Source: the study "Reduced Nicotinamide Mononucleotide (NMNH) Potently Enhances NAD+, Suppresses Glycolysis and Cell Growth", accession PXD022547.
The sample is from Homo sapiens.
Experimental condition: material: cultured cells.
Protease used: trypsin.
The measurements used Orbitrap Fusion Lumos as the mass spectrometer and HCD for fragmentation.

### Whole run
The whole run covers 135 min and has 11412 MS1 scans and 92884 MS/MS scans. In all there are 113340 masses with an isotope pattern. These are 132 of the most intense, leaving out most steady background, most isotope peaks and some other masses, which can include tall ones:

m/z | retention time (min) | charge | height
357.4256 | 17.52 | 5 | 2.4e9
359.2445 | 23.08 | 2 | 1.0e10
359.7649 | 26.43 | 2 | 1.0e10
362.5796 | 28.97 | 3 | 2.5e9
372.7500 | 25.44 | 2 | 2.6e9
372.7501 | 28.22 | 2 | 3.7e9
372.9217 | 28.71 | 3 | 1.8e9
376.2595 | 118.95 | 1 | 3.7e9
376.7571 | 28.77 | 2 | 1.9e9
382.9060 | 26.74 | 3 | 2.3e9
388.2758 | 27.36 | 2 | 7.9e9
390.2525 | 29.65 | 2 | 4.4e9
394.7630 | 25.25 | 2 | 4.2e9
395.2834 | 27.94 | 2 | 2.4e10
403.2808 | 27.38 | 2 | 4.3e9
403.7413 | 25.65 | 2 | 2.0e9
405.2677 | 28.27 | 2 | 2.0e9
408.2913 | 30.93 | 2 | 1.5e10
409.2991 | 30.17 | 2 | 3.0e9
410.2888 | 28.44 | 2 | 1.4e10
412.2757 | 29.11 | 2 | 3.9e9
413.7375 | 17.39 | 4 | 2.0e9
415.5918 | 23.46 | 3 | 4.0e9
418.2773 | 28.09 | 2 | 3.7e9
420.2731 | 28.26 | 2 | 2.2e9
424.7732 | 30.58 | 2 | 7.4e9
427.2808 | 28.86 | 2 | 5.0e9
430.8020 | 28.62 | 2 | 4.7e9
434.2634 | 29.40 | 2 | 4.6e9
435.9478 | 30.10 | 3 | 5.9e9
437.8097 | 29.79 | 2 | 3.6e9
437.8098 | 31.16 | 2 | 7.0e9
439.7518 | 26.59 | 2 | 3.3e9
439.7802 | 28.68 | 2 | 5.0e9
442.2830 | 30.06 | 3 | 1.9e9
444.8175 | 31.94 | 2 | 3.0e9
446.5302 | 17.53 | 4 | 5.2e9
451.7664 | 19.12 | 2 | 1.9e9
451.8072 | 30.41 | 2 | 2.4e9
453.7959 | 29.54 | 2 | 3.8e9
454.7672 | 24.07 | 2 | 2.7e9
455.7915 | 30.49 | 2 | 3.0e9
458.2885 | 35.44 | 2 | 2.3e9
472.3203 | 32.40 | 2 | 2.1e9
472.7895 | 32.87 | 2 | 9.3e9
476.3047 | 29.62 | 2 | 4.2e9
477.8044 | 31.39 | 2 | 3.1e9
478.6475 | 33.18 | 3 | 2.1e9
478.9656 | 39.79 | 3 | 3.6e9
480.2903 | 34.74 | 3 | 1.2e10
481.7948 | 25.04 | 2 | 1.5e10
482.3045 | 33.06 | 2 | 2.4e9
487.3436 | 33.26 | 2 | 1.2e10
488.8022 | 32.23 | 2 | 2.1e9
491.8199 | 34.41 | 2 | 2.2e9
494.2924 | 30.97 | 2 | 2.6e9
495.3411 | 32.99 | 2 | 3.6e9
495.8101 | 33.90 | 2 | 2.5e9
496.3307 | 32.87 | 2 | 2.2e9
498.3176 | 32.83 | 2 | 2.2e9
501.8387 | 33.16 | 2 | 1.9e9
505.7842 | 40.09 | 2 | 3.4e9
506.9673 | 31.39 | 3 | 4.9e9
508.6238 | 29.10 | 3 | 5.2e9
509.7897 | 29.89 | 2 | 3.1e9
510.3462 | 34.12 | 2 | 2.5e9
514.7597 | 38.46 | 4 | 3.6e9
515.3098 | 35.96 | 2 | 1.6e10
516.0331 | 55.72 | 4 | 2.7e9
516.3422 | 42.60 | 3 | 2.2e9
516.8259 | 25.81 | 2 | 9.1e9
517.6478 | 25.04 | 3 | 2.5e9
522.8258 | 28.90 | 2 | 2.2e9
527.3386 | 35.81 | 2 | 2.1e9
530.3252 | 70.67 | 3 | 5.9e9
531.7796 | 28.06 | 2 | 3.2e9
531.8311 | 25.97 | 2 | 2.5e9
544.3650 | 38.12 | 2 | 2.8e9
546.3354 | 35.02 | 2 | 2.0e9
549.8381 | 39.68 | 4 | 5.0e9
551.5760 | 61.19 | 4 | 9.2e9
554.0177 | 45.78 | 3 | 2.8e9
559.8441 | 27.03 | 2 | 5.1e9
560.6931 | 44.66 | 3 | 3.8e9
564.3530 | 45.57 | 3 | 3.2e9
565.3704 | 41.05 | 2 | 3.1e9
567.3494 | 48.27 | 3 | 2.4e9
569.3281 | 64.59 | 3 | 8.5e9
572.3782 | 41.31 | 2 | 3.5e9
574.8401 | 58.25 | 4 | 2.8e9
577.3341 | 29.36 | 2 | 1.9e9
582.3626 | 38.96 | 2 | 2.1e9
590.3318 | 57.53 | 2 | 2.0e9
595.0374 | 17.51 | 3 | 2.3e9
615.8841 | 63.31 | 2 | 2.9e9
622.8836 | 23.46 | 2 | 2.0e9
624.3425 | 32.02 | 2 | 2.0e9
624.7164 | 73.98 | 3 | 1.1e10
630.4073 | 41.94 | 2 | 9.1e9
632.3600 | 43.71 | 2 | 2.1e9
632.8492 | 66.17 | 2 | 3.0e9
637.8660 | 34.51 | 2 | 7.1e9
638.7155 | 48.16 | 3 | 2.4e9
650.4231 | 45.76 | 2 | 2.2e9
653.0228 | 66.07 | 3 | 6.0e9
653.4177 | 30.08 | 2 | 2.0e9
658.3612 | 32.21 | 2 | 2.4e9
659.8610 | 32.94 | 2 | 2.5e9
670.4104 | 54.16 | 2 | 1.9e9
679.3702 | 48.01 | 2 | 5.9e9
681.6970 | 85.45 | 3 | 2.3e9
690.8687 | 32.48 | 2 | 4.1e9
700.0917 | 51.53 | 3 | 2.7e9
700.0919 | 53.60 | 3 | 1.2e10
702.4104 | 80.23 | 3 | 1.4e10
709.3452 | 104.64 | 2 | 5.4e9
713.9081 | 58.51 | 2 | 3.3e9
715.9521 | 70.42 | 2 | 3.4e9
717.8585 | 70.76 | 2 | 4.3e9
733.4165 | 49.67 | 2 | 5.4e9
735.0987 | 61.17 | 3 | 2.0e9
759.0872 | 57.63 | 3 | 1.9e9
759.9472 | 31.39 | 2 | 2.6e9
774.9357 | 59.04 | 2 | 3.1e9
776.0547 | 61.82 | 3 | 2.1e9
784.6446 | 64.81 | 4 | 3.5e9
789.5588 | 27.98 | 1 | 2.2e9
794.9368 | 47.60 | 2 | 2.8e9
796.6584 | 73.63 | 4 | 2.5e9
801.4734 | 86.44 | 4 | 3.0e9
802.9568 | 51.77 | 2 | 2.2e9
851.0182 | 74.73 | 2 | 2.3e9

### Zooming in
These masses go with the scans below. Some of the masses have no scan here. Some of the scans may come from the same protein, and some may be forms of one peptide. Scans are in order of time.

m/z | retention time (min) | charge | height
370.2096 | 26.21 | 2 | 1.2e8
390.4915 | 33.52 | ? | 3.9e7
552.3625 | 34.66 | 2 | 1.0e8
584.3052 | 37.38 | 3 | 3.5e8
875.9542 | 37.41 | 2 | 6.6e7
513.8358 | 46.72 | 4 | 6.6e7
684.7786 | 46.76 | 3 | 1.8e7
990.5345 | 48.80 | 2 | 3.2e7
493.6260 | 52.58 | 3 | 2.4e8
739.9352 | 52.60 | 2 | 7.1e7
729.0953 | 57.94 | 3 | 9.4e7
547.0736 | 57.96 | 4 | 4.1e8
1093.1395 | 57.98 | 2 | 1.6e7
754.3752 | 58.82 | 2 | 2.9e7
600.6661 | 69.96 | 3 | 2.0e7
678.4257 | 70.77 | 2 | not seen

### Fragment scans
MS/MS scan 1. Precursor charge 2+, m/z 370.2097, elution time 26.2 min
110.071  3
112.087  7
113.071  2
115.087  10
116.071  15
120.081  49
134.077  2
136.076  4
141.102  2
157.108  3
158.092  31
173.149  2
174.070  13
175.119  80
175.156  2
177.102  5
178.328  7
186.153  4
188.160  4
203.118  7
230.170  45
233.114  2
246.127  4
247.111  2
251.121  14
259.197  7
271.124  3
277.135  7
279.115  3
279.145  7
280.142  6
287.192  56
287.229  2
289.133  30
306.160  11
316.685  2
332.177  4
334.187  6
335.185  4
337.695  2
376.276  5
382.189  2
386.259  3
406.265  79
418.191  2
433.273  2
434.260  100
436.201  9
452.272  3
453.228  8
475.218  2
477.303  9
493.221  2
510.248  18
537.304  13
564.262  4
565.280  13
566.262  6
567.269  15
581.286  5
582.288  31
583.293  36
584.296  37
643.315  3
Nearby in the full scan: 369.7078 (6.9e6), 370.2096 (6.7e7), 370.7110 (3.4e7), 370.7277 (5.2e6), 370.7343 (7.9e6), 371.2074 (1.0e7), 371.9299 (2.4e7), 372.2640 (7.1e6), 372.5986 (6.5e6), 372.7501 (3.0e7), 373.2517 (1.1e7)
Ions assigned: nothing assigned
Peptide matches: unassigned

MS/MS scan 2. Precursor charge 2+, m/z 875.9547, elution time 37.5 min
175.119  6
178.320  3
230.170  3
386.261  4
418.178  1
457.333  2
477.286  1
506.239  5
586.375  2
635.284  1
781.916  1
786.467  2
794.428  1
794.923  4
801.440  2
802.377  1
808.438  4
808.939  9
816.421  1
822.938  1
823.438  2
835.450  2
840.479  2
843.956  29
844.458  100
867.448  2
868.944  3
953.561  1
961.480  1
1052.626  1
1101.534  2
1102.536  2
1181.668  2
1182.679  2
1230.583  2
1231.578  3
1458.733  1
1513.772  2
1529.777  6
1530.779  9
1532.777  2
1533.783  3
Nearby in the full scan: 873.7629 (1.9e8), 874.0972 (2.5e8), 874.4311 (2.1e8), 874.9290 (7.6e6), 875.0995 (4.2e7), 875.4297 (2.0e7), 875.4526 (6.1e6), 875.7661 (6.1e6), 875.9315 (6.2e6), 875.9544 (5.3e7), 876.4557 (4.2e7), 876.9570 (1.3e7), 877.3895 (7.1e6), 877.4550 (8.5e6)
Ions assigned: 175.12: y1+ | 506.24: y4+ | 635.28: y5+ | 961.48: y8+ | 457.33: b2+ | 586.38: b3+ | 418.18: y3-NH3+ | 1101.53: y10-CH4SO+ | 1230.58: y11-CH4SO+ | 840.48: b6-CH4SO+ | 953.56: b7-CH4SO+ | 1052.63: b8-CH4SO+ | 1181.67: b9-CH4SO+ | 843.96: parent-CH4SO++ | 867.45: parent-NH3++ | 230.17: cleaved tag | 1102.54: y10-CH4SO+ 13C | 1182.68: b9-CH4SO+ 13C
Peptide matches:
- VK(tmt)EGM(ox)NIVEAMER - 90%
Source protein: Peptidyl-prolyl cis-trans isomerase A (PPIA, P62937)

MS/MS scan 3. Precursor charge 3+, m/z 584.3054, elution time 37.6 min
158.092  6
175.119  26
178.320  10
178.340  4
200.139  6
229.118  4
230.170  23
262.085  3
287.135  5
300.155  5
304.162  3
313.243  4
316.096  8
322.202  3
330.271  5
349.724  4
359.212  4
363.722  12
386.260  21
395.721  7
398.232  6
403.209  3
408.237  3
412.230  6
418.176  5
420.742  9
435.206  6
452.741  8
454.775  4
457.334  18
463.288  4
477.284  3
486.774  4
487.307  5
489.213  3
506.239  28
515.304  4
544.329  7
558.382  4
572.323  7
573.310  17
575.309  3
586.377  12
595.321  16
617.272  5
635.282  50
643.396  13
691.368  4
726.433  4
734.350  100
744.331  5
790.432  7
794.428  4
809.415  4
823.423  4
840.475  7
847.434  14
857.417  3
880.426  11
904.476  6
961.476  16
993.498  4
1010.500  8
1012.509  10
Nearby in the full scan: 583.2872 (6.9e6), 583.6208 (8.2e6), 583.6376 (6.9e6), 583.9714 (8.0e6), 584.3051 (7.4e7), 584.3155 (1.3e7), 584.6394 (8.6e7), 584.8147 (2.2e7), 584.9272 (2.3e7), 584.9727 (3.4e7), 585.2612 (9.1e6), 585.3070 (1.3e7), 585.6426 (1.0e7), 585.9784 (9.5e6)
Same neutral mass as scan 2, in a different charge state and at about the same time. Shared peaks include scan 2's b2+, b3+, y1+, y4+, y5+ and y8+.
Ions assigned: 175.12: y1+ | 304.16: y2+ | 435.21: y3+ | 506.24: y4+ | 635.28: y5+ | 734.35: y6+ | 847.43: y7+ | 961.48: y8+ | 457.33: b2+ | 586.38: b3+ | 643.40: b4+ | 322.20: b4++ | 790.43: b5+ | 395.72: b5++ | 904.48: b6+ | 452.74: b6++ | 158.09: y1-NH3+ | 287.14: y2-NH3+ | 418.18: y3-NH3+ | 489.21: y4-NH3+ | 617.27: y5-H2O+ | 726.43: b5-CH4SO+ | 840.48: b6-CH4SO+ | 558.38: a3+ | 229.12: internal VE | 262.09: internal M(ox)N | 300.16: internal VEA | 487.31: internal K(tmt)E | 544.33: internal K(tmt)EG | 691.37: internal K(tmt)EGM(ox) | 230.17: cleaved tag
Peptide matches:
- VK(tmt)EGM(ox)NIVEAMER - 99%
Source protein: Peptidyl-prolyl cis-trans isomerase A (PPIA, P62937)

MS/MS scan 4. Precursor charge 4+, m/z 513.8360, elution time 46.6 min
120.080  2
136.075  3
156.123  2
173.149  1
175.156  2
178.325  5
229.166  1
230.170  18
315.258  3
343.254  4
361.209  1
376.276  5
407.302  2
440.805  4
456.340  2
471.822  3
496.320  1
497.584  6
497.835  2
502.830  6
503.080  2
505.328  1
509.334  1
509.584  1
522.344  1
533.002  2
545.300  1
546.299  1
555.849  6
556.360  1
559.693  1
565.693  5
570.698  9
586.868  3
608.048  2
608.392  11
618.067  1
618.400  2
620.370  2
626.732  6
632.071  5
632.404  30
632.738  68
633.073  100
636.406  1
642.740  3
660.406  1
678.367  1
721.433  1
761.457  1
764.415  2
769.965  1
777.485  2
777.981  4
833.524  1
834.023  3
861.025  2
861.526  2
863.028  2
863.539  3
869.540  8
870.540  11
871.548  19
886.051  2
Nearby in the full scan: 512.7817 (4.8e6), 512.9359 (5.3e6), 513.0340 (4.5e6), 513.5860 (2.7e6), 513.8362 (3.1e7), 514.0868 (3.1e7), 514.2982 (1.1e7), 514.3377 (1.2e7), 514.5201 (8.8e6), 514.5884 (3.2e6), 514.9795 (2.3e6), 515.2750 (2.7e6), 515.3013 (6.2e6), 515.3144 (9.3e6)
Ions assigned: 376.28: y1+ | 440.81: y3++ | 505.33: y4++ | 555.85: y5++ | 620.37: y6++ | 533.00: y7+++ | 570.70: y8+++ | 343.25: b1+ | 456.34: b2+ | 407.30: b3++ | 471.82: b4++ | 522.34: b5++ | 586.87: b6++ | 660.41: b7++ | 559.69: b8+++ | 496.32: y4-H2O++ | 315.26: a1+ | 509.33: parent-H2O++++ | 509.58: parent-NH3++++ | 120.08: Imm-F | 230.17: cleaved tag
Peptide matches:
- (tmt)-ILK(tmt)ETEFK(tmt)K(tmt) - 90%
Source protein: Epidermal growth factor receptor (EGFR, P00533)

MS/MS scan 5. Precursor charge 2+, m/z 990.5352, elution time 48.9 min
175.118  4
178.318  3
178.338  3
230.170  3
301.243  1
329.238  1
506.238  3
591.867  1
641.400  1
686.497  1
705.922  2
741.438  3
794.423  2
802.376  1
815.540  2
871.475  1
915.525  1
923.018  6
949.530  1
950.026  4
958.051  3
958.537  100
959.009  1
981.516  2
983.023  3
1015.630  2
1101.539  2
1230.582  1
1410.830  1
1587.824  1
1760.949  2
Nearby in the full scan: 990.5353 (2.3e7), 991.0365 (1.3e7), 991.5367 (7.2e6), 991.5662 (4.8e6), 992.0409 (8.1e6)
Against scan 2, the neutral mass is about 229.16 Da heavier. Recurring here: that scan's y1+ and y4+. Moved by the same mass: that scan's b2+ to 686.50, b3+ to 815.54.
Ions assigned: 175.12: y1+ | 506.24: y4+ | 329.24: b1+ | 686.50: b2+ | 815.54: b3+ | 1101.54: y10-CH4SO+ | 1230.58: y11-CH4SO+ | 1410.83: b9-CH4SO+ | 301.24: a1+ | 958.54: parent-CH4SO++ | 230.17: cleaved tag
Peptide matches:
- (tmt)-VK(tmt)EGM(ox)NIVEAMER - 85%
- none of these - 15%
Source protein: Peptidyl-prolyl cis-trans isomerase A (PPIA, P62937)

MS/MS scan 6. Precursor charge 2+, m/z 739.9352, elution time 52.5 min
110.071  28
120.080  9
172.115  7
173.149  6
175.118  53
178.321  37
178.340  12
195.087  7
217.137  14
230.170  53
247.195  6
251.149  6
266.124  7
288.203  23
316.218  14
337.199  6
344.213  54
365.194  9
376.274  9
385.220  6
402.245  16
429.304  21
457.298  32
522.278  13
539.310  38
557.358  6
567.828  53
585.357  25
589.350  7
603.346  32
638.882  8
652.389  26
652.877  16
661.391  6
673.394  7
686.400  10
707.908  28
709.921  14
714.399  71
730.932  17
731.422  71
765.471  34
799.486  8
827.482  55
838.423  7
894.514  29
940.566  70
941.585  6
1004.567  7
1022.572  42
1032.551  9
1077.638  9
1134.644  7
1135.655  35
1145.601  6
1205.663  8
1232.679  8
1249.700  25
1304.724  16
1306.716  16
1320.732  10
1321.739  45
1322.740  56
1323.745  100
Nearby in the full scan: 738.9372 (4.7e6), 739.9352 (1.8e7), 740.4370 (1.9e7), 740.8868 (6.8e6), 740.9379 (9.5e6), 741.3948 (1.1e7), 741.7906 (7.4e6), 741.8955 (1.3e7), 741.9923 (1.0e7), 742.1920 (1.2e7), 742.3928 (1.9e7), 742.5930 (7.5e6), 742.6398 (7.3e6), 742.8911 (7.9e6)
Ions assigned: 175.12: y1+ | 402.25: y4+ | 539.31: y5+ | 652.39: y6+ | 765.47: y7+ | 894.51: y8+ | 1022.57: y9+ | 1135.66: y10+ | 344.21: b1+ | 457.30: b2+ | 585.36: b3+ | 714.40: b4+ | 827.48: b5+ | 940.57: b6+ | 1134.64: b8+ | 567.83: b8++ | 603.35: b9++ | 652.88: b10++ | 385.22: y4-NH3+ | 522.28: y5-NH3+ | 1004.57: y9-H2O+ | 316.22: a1+ | 429.30: a2+ | 557.36: a3+ | 686.40: a4+ | 799.49: a5+ | 730.93: parent-H2O++ | 731.42: parent-NH3++ | 195.09: internal HG | 251.15: internal LH | 266.12: internal HGA | 365.19: internal HGAV | 110.07: Imm-H | 230.17: cleaved tag
Peptide matches:
- (tmt)-NLQEILHGAVR - 99%
Source protein: Epidermal growth factor receptor (EGFR, P00533)

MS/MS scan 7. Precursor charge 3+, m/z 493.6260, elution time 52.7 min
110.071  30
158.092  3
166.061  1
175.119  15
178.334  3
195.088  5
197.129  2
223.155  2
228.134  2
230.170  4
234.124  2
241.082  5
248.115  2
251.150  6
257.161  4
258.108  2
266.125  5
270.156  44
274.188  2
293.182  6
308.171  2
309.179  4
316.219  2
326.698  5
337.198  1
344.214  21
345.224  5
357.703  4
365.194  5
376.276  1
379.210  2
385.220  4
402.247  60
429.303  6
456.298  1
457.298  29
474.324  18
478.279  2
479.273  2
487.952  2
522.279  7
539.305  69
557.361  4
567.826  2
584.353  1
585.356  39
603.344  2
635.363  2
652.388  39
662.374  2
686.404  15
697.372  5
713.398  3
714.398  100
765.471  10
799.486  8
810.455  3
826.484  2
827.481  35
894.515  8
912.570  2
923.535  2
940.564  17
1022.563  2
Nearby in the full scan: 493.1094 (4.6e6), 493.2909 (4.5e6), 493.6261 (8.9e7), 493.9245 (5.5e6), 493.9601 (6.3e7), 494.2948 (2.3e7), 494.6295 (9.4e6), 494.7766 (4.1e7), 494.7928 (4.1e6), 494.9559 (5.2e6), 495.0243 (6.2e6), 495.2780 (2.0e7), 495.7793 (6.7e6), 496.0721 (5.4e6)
The same neutral mass as scan 6, in a different charge state and at about the same time. The peaks in common include that scan's b9++, y1+, y4+, y5+, y6+, y7+, y8+ and y9+.
Ions assigned: 175.12: y1+ | 274.19: y2+ | 345.22: y3+ | 402.25: y4+ | 539.31: y5+ | 270.16: y5++ | 652.39: y6+ | 326.70: y6++ | 765.47: y7+ | 894.52: y8+ | 1022.56: y9+ | 344.21: b1+ | 457.30: b2+ | 585.36: b3+ | 714.40: b4+ | 827.48: b5+ | 940.56: b6+ | 567.83: b8++ | 603.34: b9++ | 158.09: y1-NH3+ | 257.16: y2-NH3+ | 385.22: y4-NH3+ | 522.28: y5-NH3+ | 635.36: y6-NH3+ | 697.37: b4-NH3+ | 810.46: b5-NH3+ | 923.54: b6-NH3+ | 316.22: a1+ | 429.30: a2+ | 557.36: a3+ | 686.40: a4+ | 799.49: a5+ | 912.57: a6+ | 487.95: parent-NH3+++ | 195.09: internal HG | 223.16: internal LH-CO | 228.13: internal GAV | 251.15: internal LH | 258.11: internal QE | 266.13: internal HGA | 308.17: internal LHG | 365.19: internal HGAV | 379.21: internal LHGA | 110.07: Imm-H | 230.17: cleaved tag
Peptide matches:
- (tmt)-NLQEILHGAVR - 99%
Source protein: Epidermal growth factor receptor (EGFR, P00533)

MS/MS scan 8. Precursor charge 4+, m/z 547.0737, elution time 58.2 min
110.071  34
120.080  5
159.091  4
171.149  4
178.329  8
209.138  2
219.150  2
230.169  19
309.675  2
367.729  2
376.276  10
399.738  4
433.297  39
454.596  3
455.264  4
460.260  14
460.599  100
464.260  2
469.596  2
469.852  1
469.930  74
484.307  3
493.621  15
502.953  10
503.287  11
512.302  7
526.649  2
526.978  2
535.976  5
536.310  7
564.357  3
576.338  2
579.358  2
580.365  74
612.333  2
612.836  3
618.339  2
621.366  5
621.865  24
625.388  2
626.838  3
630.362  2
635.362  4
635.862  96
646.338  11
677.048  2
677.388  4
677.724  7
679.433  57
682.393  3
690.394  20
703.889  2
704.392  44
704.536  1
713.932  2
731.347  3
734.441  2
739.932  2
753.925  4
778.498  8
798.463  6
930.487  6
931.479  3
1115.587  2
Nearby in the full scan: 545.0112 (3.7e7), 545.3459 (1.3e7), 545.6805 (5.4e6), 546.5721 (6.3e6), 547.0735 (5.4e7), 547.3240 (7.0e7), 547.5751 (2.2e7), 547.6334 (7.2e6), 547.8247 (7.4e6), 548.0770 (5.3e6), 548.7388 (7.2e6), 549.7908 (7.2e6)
Ions assigned: 376.28: y1+ | 433.30: y2+ | 580.37: y3+ | 679.43: y4+ | 778.50: y5+ | 713.93: y9++ | 460.26: b2+ | 646.34: b3+ | 635.86: b7++ | 704.39: b8++ | 469.93: b8+++ | 753.93: b9++ | 502.95: b9+++ | 535.98: b10+++ | 618.34: a3+ | 512.30: internal D(-h2o)GK(tmt) | 625.39: internal LD(-h2o)GK(tmt) | 110.07: Imm-H | 120.08: Imm-F | 159.09: Imm-W | 230.17: cleaved tag | 503.29: b9+++ 13C | 536.31: b10+++ 13C
Peptide matches:
- (tmt)-TEWLD(-h2o)GK(tmt)HVVFGK(tmt) - 85%
- none of these - 15%
Source protein: Peptidyl-prolyl cis-trans isomerase A (PPIA, P62937)

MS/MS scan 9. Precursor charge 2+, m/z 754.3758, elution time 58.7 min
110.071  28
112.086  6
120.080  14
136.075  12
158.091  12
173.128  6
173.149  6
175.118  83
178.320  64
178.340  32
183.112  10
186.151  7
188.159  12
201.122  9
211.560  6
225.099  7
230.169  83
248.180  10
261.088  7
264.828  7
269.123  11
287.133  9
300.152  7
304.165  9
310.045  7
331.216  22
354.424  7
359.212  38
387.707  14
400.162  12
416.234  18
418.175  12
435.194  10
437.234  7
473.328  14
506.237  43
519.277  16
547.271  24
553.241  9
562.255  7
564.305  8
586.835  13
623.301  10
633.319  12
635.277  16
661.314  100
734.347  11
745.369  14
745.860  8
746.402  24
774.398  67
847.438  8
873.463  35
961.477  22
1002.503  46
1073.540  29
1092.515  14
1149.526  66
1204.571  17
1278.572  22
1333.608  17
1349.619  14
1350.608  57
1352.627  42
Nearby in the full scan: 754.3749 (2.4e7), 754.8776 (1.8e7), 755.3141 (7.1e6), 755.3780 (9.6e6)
Relative to scan 3, this peptide measures about 243.16 Da lighter. Shared peaks include that scan's y1+, y2+, y4+, y5+, y6+, y7+ and y8+. Moved by the same mass: that scan's b5+ to 547.27 (b3+ here), b6+ to 661.31 (b4+ here).
Ions assigned: 175.12: y1+ | 304.17: y2+ | 435.19: y3+ | 506.24: y4+ | 635.28: y5+ | 734.35: y6+ | 847.44: y7+ | 961.48: y8+ | 1092.52: y9+ | 1149.53: y10+ | 359.21: b1+ | 416.23: b2+ | 547.27: b3+ | 661.31: b4+ | 774.40: b5+ | 873.46: b6+ | 1002.50: b7+ | 1073.54: b8+ | 1204.57: b9+ | 1333.61: b10+ | 158.09: y1-NH3+ | 287.13: y2-NH3+ | 418.18: y3-NH3+ | 331.22: a1+ | 519.28: a3+ | 633.32: a4+ | 746.40: a5+ | 745.37: parent-H2O++ | 745.86: parent-NH3++ | 261.09: internal ME | 300.15: internal VEA | 112.09: Imm-R-NH3 | 230.17: cleaved tag
Peptide matches:
- (tmt)-EGMNIVEAMER - 99%
Source protein: Peptidyl-prolyl cis-trans isomerase A (PPIA, P62937)

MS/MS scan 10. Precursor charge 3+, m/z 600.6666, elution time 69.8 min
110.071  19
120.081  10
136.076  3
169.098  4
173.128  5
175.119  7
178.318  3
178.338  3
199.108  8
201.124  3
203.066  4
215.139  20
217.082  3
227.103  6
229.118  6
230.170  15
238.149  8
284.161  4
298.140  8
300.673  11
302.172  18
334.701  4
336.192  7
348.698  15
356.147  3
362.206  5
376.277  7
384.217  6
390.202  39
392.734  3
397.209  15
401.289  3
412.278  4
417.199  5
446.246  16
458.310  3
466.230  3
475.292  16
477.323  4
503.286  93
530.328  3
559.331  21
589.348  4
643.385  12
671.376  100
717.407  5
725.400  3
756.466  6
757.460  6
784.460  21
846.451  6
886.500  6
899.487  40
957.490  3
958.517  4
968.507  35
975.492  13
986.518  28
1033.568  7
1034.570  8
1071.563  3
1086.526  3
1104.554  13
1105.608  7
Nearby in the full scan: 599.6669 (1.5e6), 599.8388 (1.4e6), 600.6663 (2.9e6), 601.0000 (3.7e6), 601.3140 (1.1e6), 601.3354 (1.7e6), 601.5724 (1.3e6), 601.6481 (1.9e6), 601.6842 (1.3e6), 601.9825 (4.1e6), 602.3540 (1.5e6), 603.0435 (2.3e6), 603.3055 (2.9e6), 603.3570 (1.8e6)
Ions assigned: 175.12: y1+ | 401.29: y3+ | 530.33: y4+ | 757.46: y6+ | 886.50: y7+ | 1033.57: y8+ | 446.25: b2+ | 559.33: b3+ | 348.70: b4++ | 384.22: b5++ | 110.07: Imm-H | 120.08: Imm-F | 230.17: cleaved tag | 1034.57: y8+ 13C
Peptide matches:
- (tmt)-TDLHAFENLEIIR - 99%
Source protein: Epidermal growth factor receptor (EGFR, P00533)

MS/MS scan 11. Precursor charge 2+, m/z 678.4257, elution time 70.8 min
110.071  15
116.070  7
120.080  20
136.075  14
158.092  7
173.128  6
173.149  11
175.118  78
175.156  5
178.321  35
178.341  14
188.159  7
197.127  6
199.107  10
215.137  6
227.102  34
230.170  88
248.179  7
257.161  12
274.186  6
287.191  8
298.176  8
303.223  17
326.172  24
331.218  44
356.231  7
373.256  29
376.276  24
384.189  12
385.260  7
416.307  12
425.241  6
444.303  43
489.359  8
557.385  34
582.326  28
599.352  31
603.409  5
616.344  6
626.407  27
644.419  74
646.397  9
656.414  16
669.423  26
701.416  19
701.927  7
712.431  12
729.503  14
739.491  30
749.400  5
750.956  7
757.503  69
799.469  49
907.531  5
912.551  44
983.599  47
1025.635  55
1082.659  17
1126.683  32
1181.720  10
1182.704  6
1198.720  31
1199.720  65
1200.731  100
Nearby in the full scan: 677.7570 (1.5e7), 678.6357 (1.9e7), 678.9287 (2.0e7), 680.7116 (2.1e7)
Ions assigned: 175.12: y1+ | 274.19: y2+ | 373.26: y3+ | 599.35: y5+ | 712.43: y6+ | 799.47: y7+ | 912.55: y8+ | 1025.64: y9+ | 331.22: b1+ | 444.30: b2+ | 557.39: b3+ | 644.42: b4+ | 757.50: b5+ | 983.60: b7+ | 1082.66: b8+ | 1181.72: b9+ | 158.09: y1-NH3+ | 257.16: y2-NH3+ | 356.23: y3-NH3+ | 582.33: y5-NH3+ | 626.41: b4-H2O+ | 739.49: b5-H2O+ | 303.22: a1+ | 416.31: a2+ | 729.50: a5+ | 669.42: parent-H2O++ | 199.11: internal PE-CO | 227.10: internal PE | 298.18: internal SIP | 326.17: internal PEV | 425.24: internal PEVV | 230.17: cleaved tag
Peptide matches:
- (tmt)-TLLSIPEVVR - 99%
Source protein: Sperm-associated antigen 5 (SPAG5, Q96R06)

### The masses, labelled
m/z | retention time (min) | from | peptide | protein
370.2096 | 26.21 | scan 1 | unassigned | -
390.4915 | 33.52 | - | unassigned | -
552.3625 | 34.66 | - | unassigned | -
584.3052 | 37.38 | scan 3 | VK(tmt)EGM(ox)NIVEAMER | PPIA
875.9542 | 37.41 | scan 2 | VK(tmt)EGM(ox)NIVEAMER | PPIA
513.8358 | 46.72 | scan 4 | (tmt)-ILK(tmt)ETEFK(tmt)K(tmt) | EGFR
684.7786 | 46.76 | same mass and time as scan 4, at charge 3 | (tmt)-ILK(tmt)ETEFK(tmt)K(tmt) | EGFR
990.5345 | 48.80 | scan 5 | (tmt)-VK(tmt)EGM(ox)NIVEAMER | PPIA
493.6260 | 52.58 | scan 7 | (tmt)-NLQEILHGAVR | EGFR
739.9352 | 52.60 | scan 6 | (tmt)-NLQEILHGAVR | EGFR
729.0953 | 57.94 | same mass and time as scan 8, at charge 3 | (tmt)-TEWLD(-h2o)GK(tmt)HVVFGK(tmt) | PPIA
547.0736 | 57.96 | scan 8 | (tmt)-TEWLD(-h2o)GK(tmt)HVVFGK(tmt) | PPIA
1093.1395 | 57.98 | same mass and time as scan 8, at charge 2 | (tmt)-TEWLD(-h2o)GK(tmt)HVVFGK(tmt) | PPIA
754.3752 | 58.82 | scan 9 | (tmt)-EGMNIVEAMER | PPIA
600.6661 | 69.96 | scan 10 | (tmt)-TDLHAFENLEIIR | EGFR
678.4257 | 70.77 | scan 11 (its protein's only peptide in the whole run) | (tmt)-TLLSIPEVVR | SPAG5 (rests on one peptide)

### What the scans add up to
- Scans 2, 3, 5, 8 and 9: 3 peptides of Peptidyl-prolyl cis-trans isomerase A (PPIA, P62937). These scans cover residues 119-144 of its 165 residues.
- Scans 4, 6, 7 and 10: 3 peptides of Epidermal growth factor receptor (EGFR, P00533). These scans cover residues 139-149, 415-427 and 706-714 of its 1210 residues.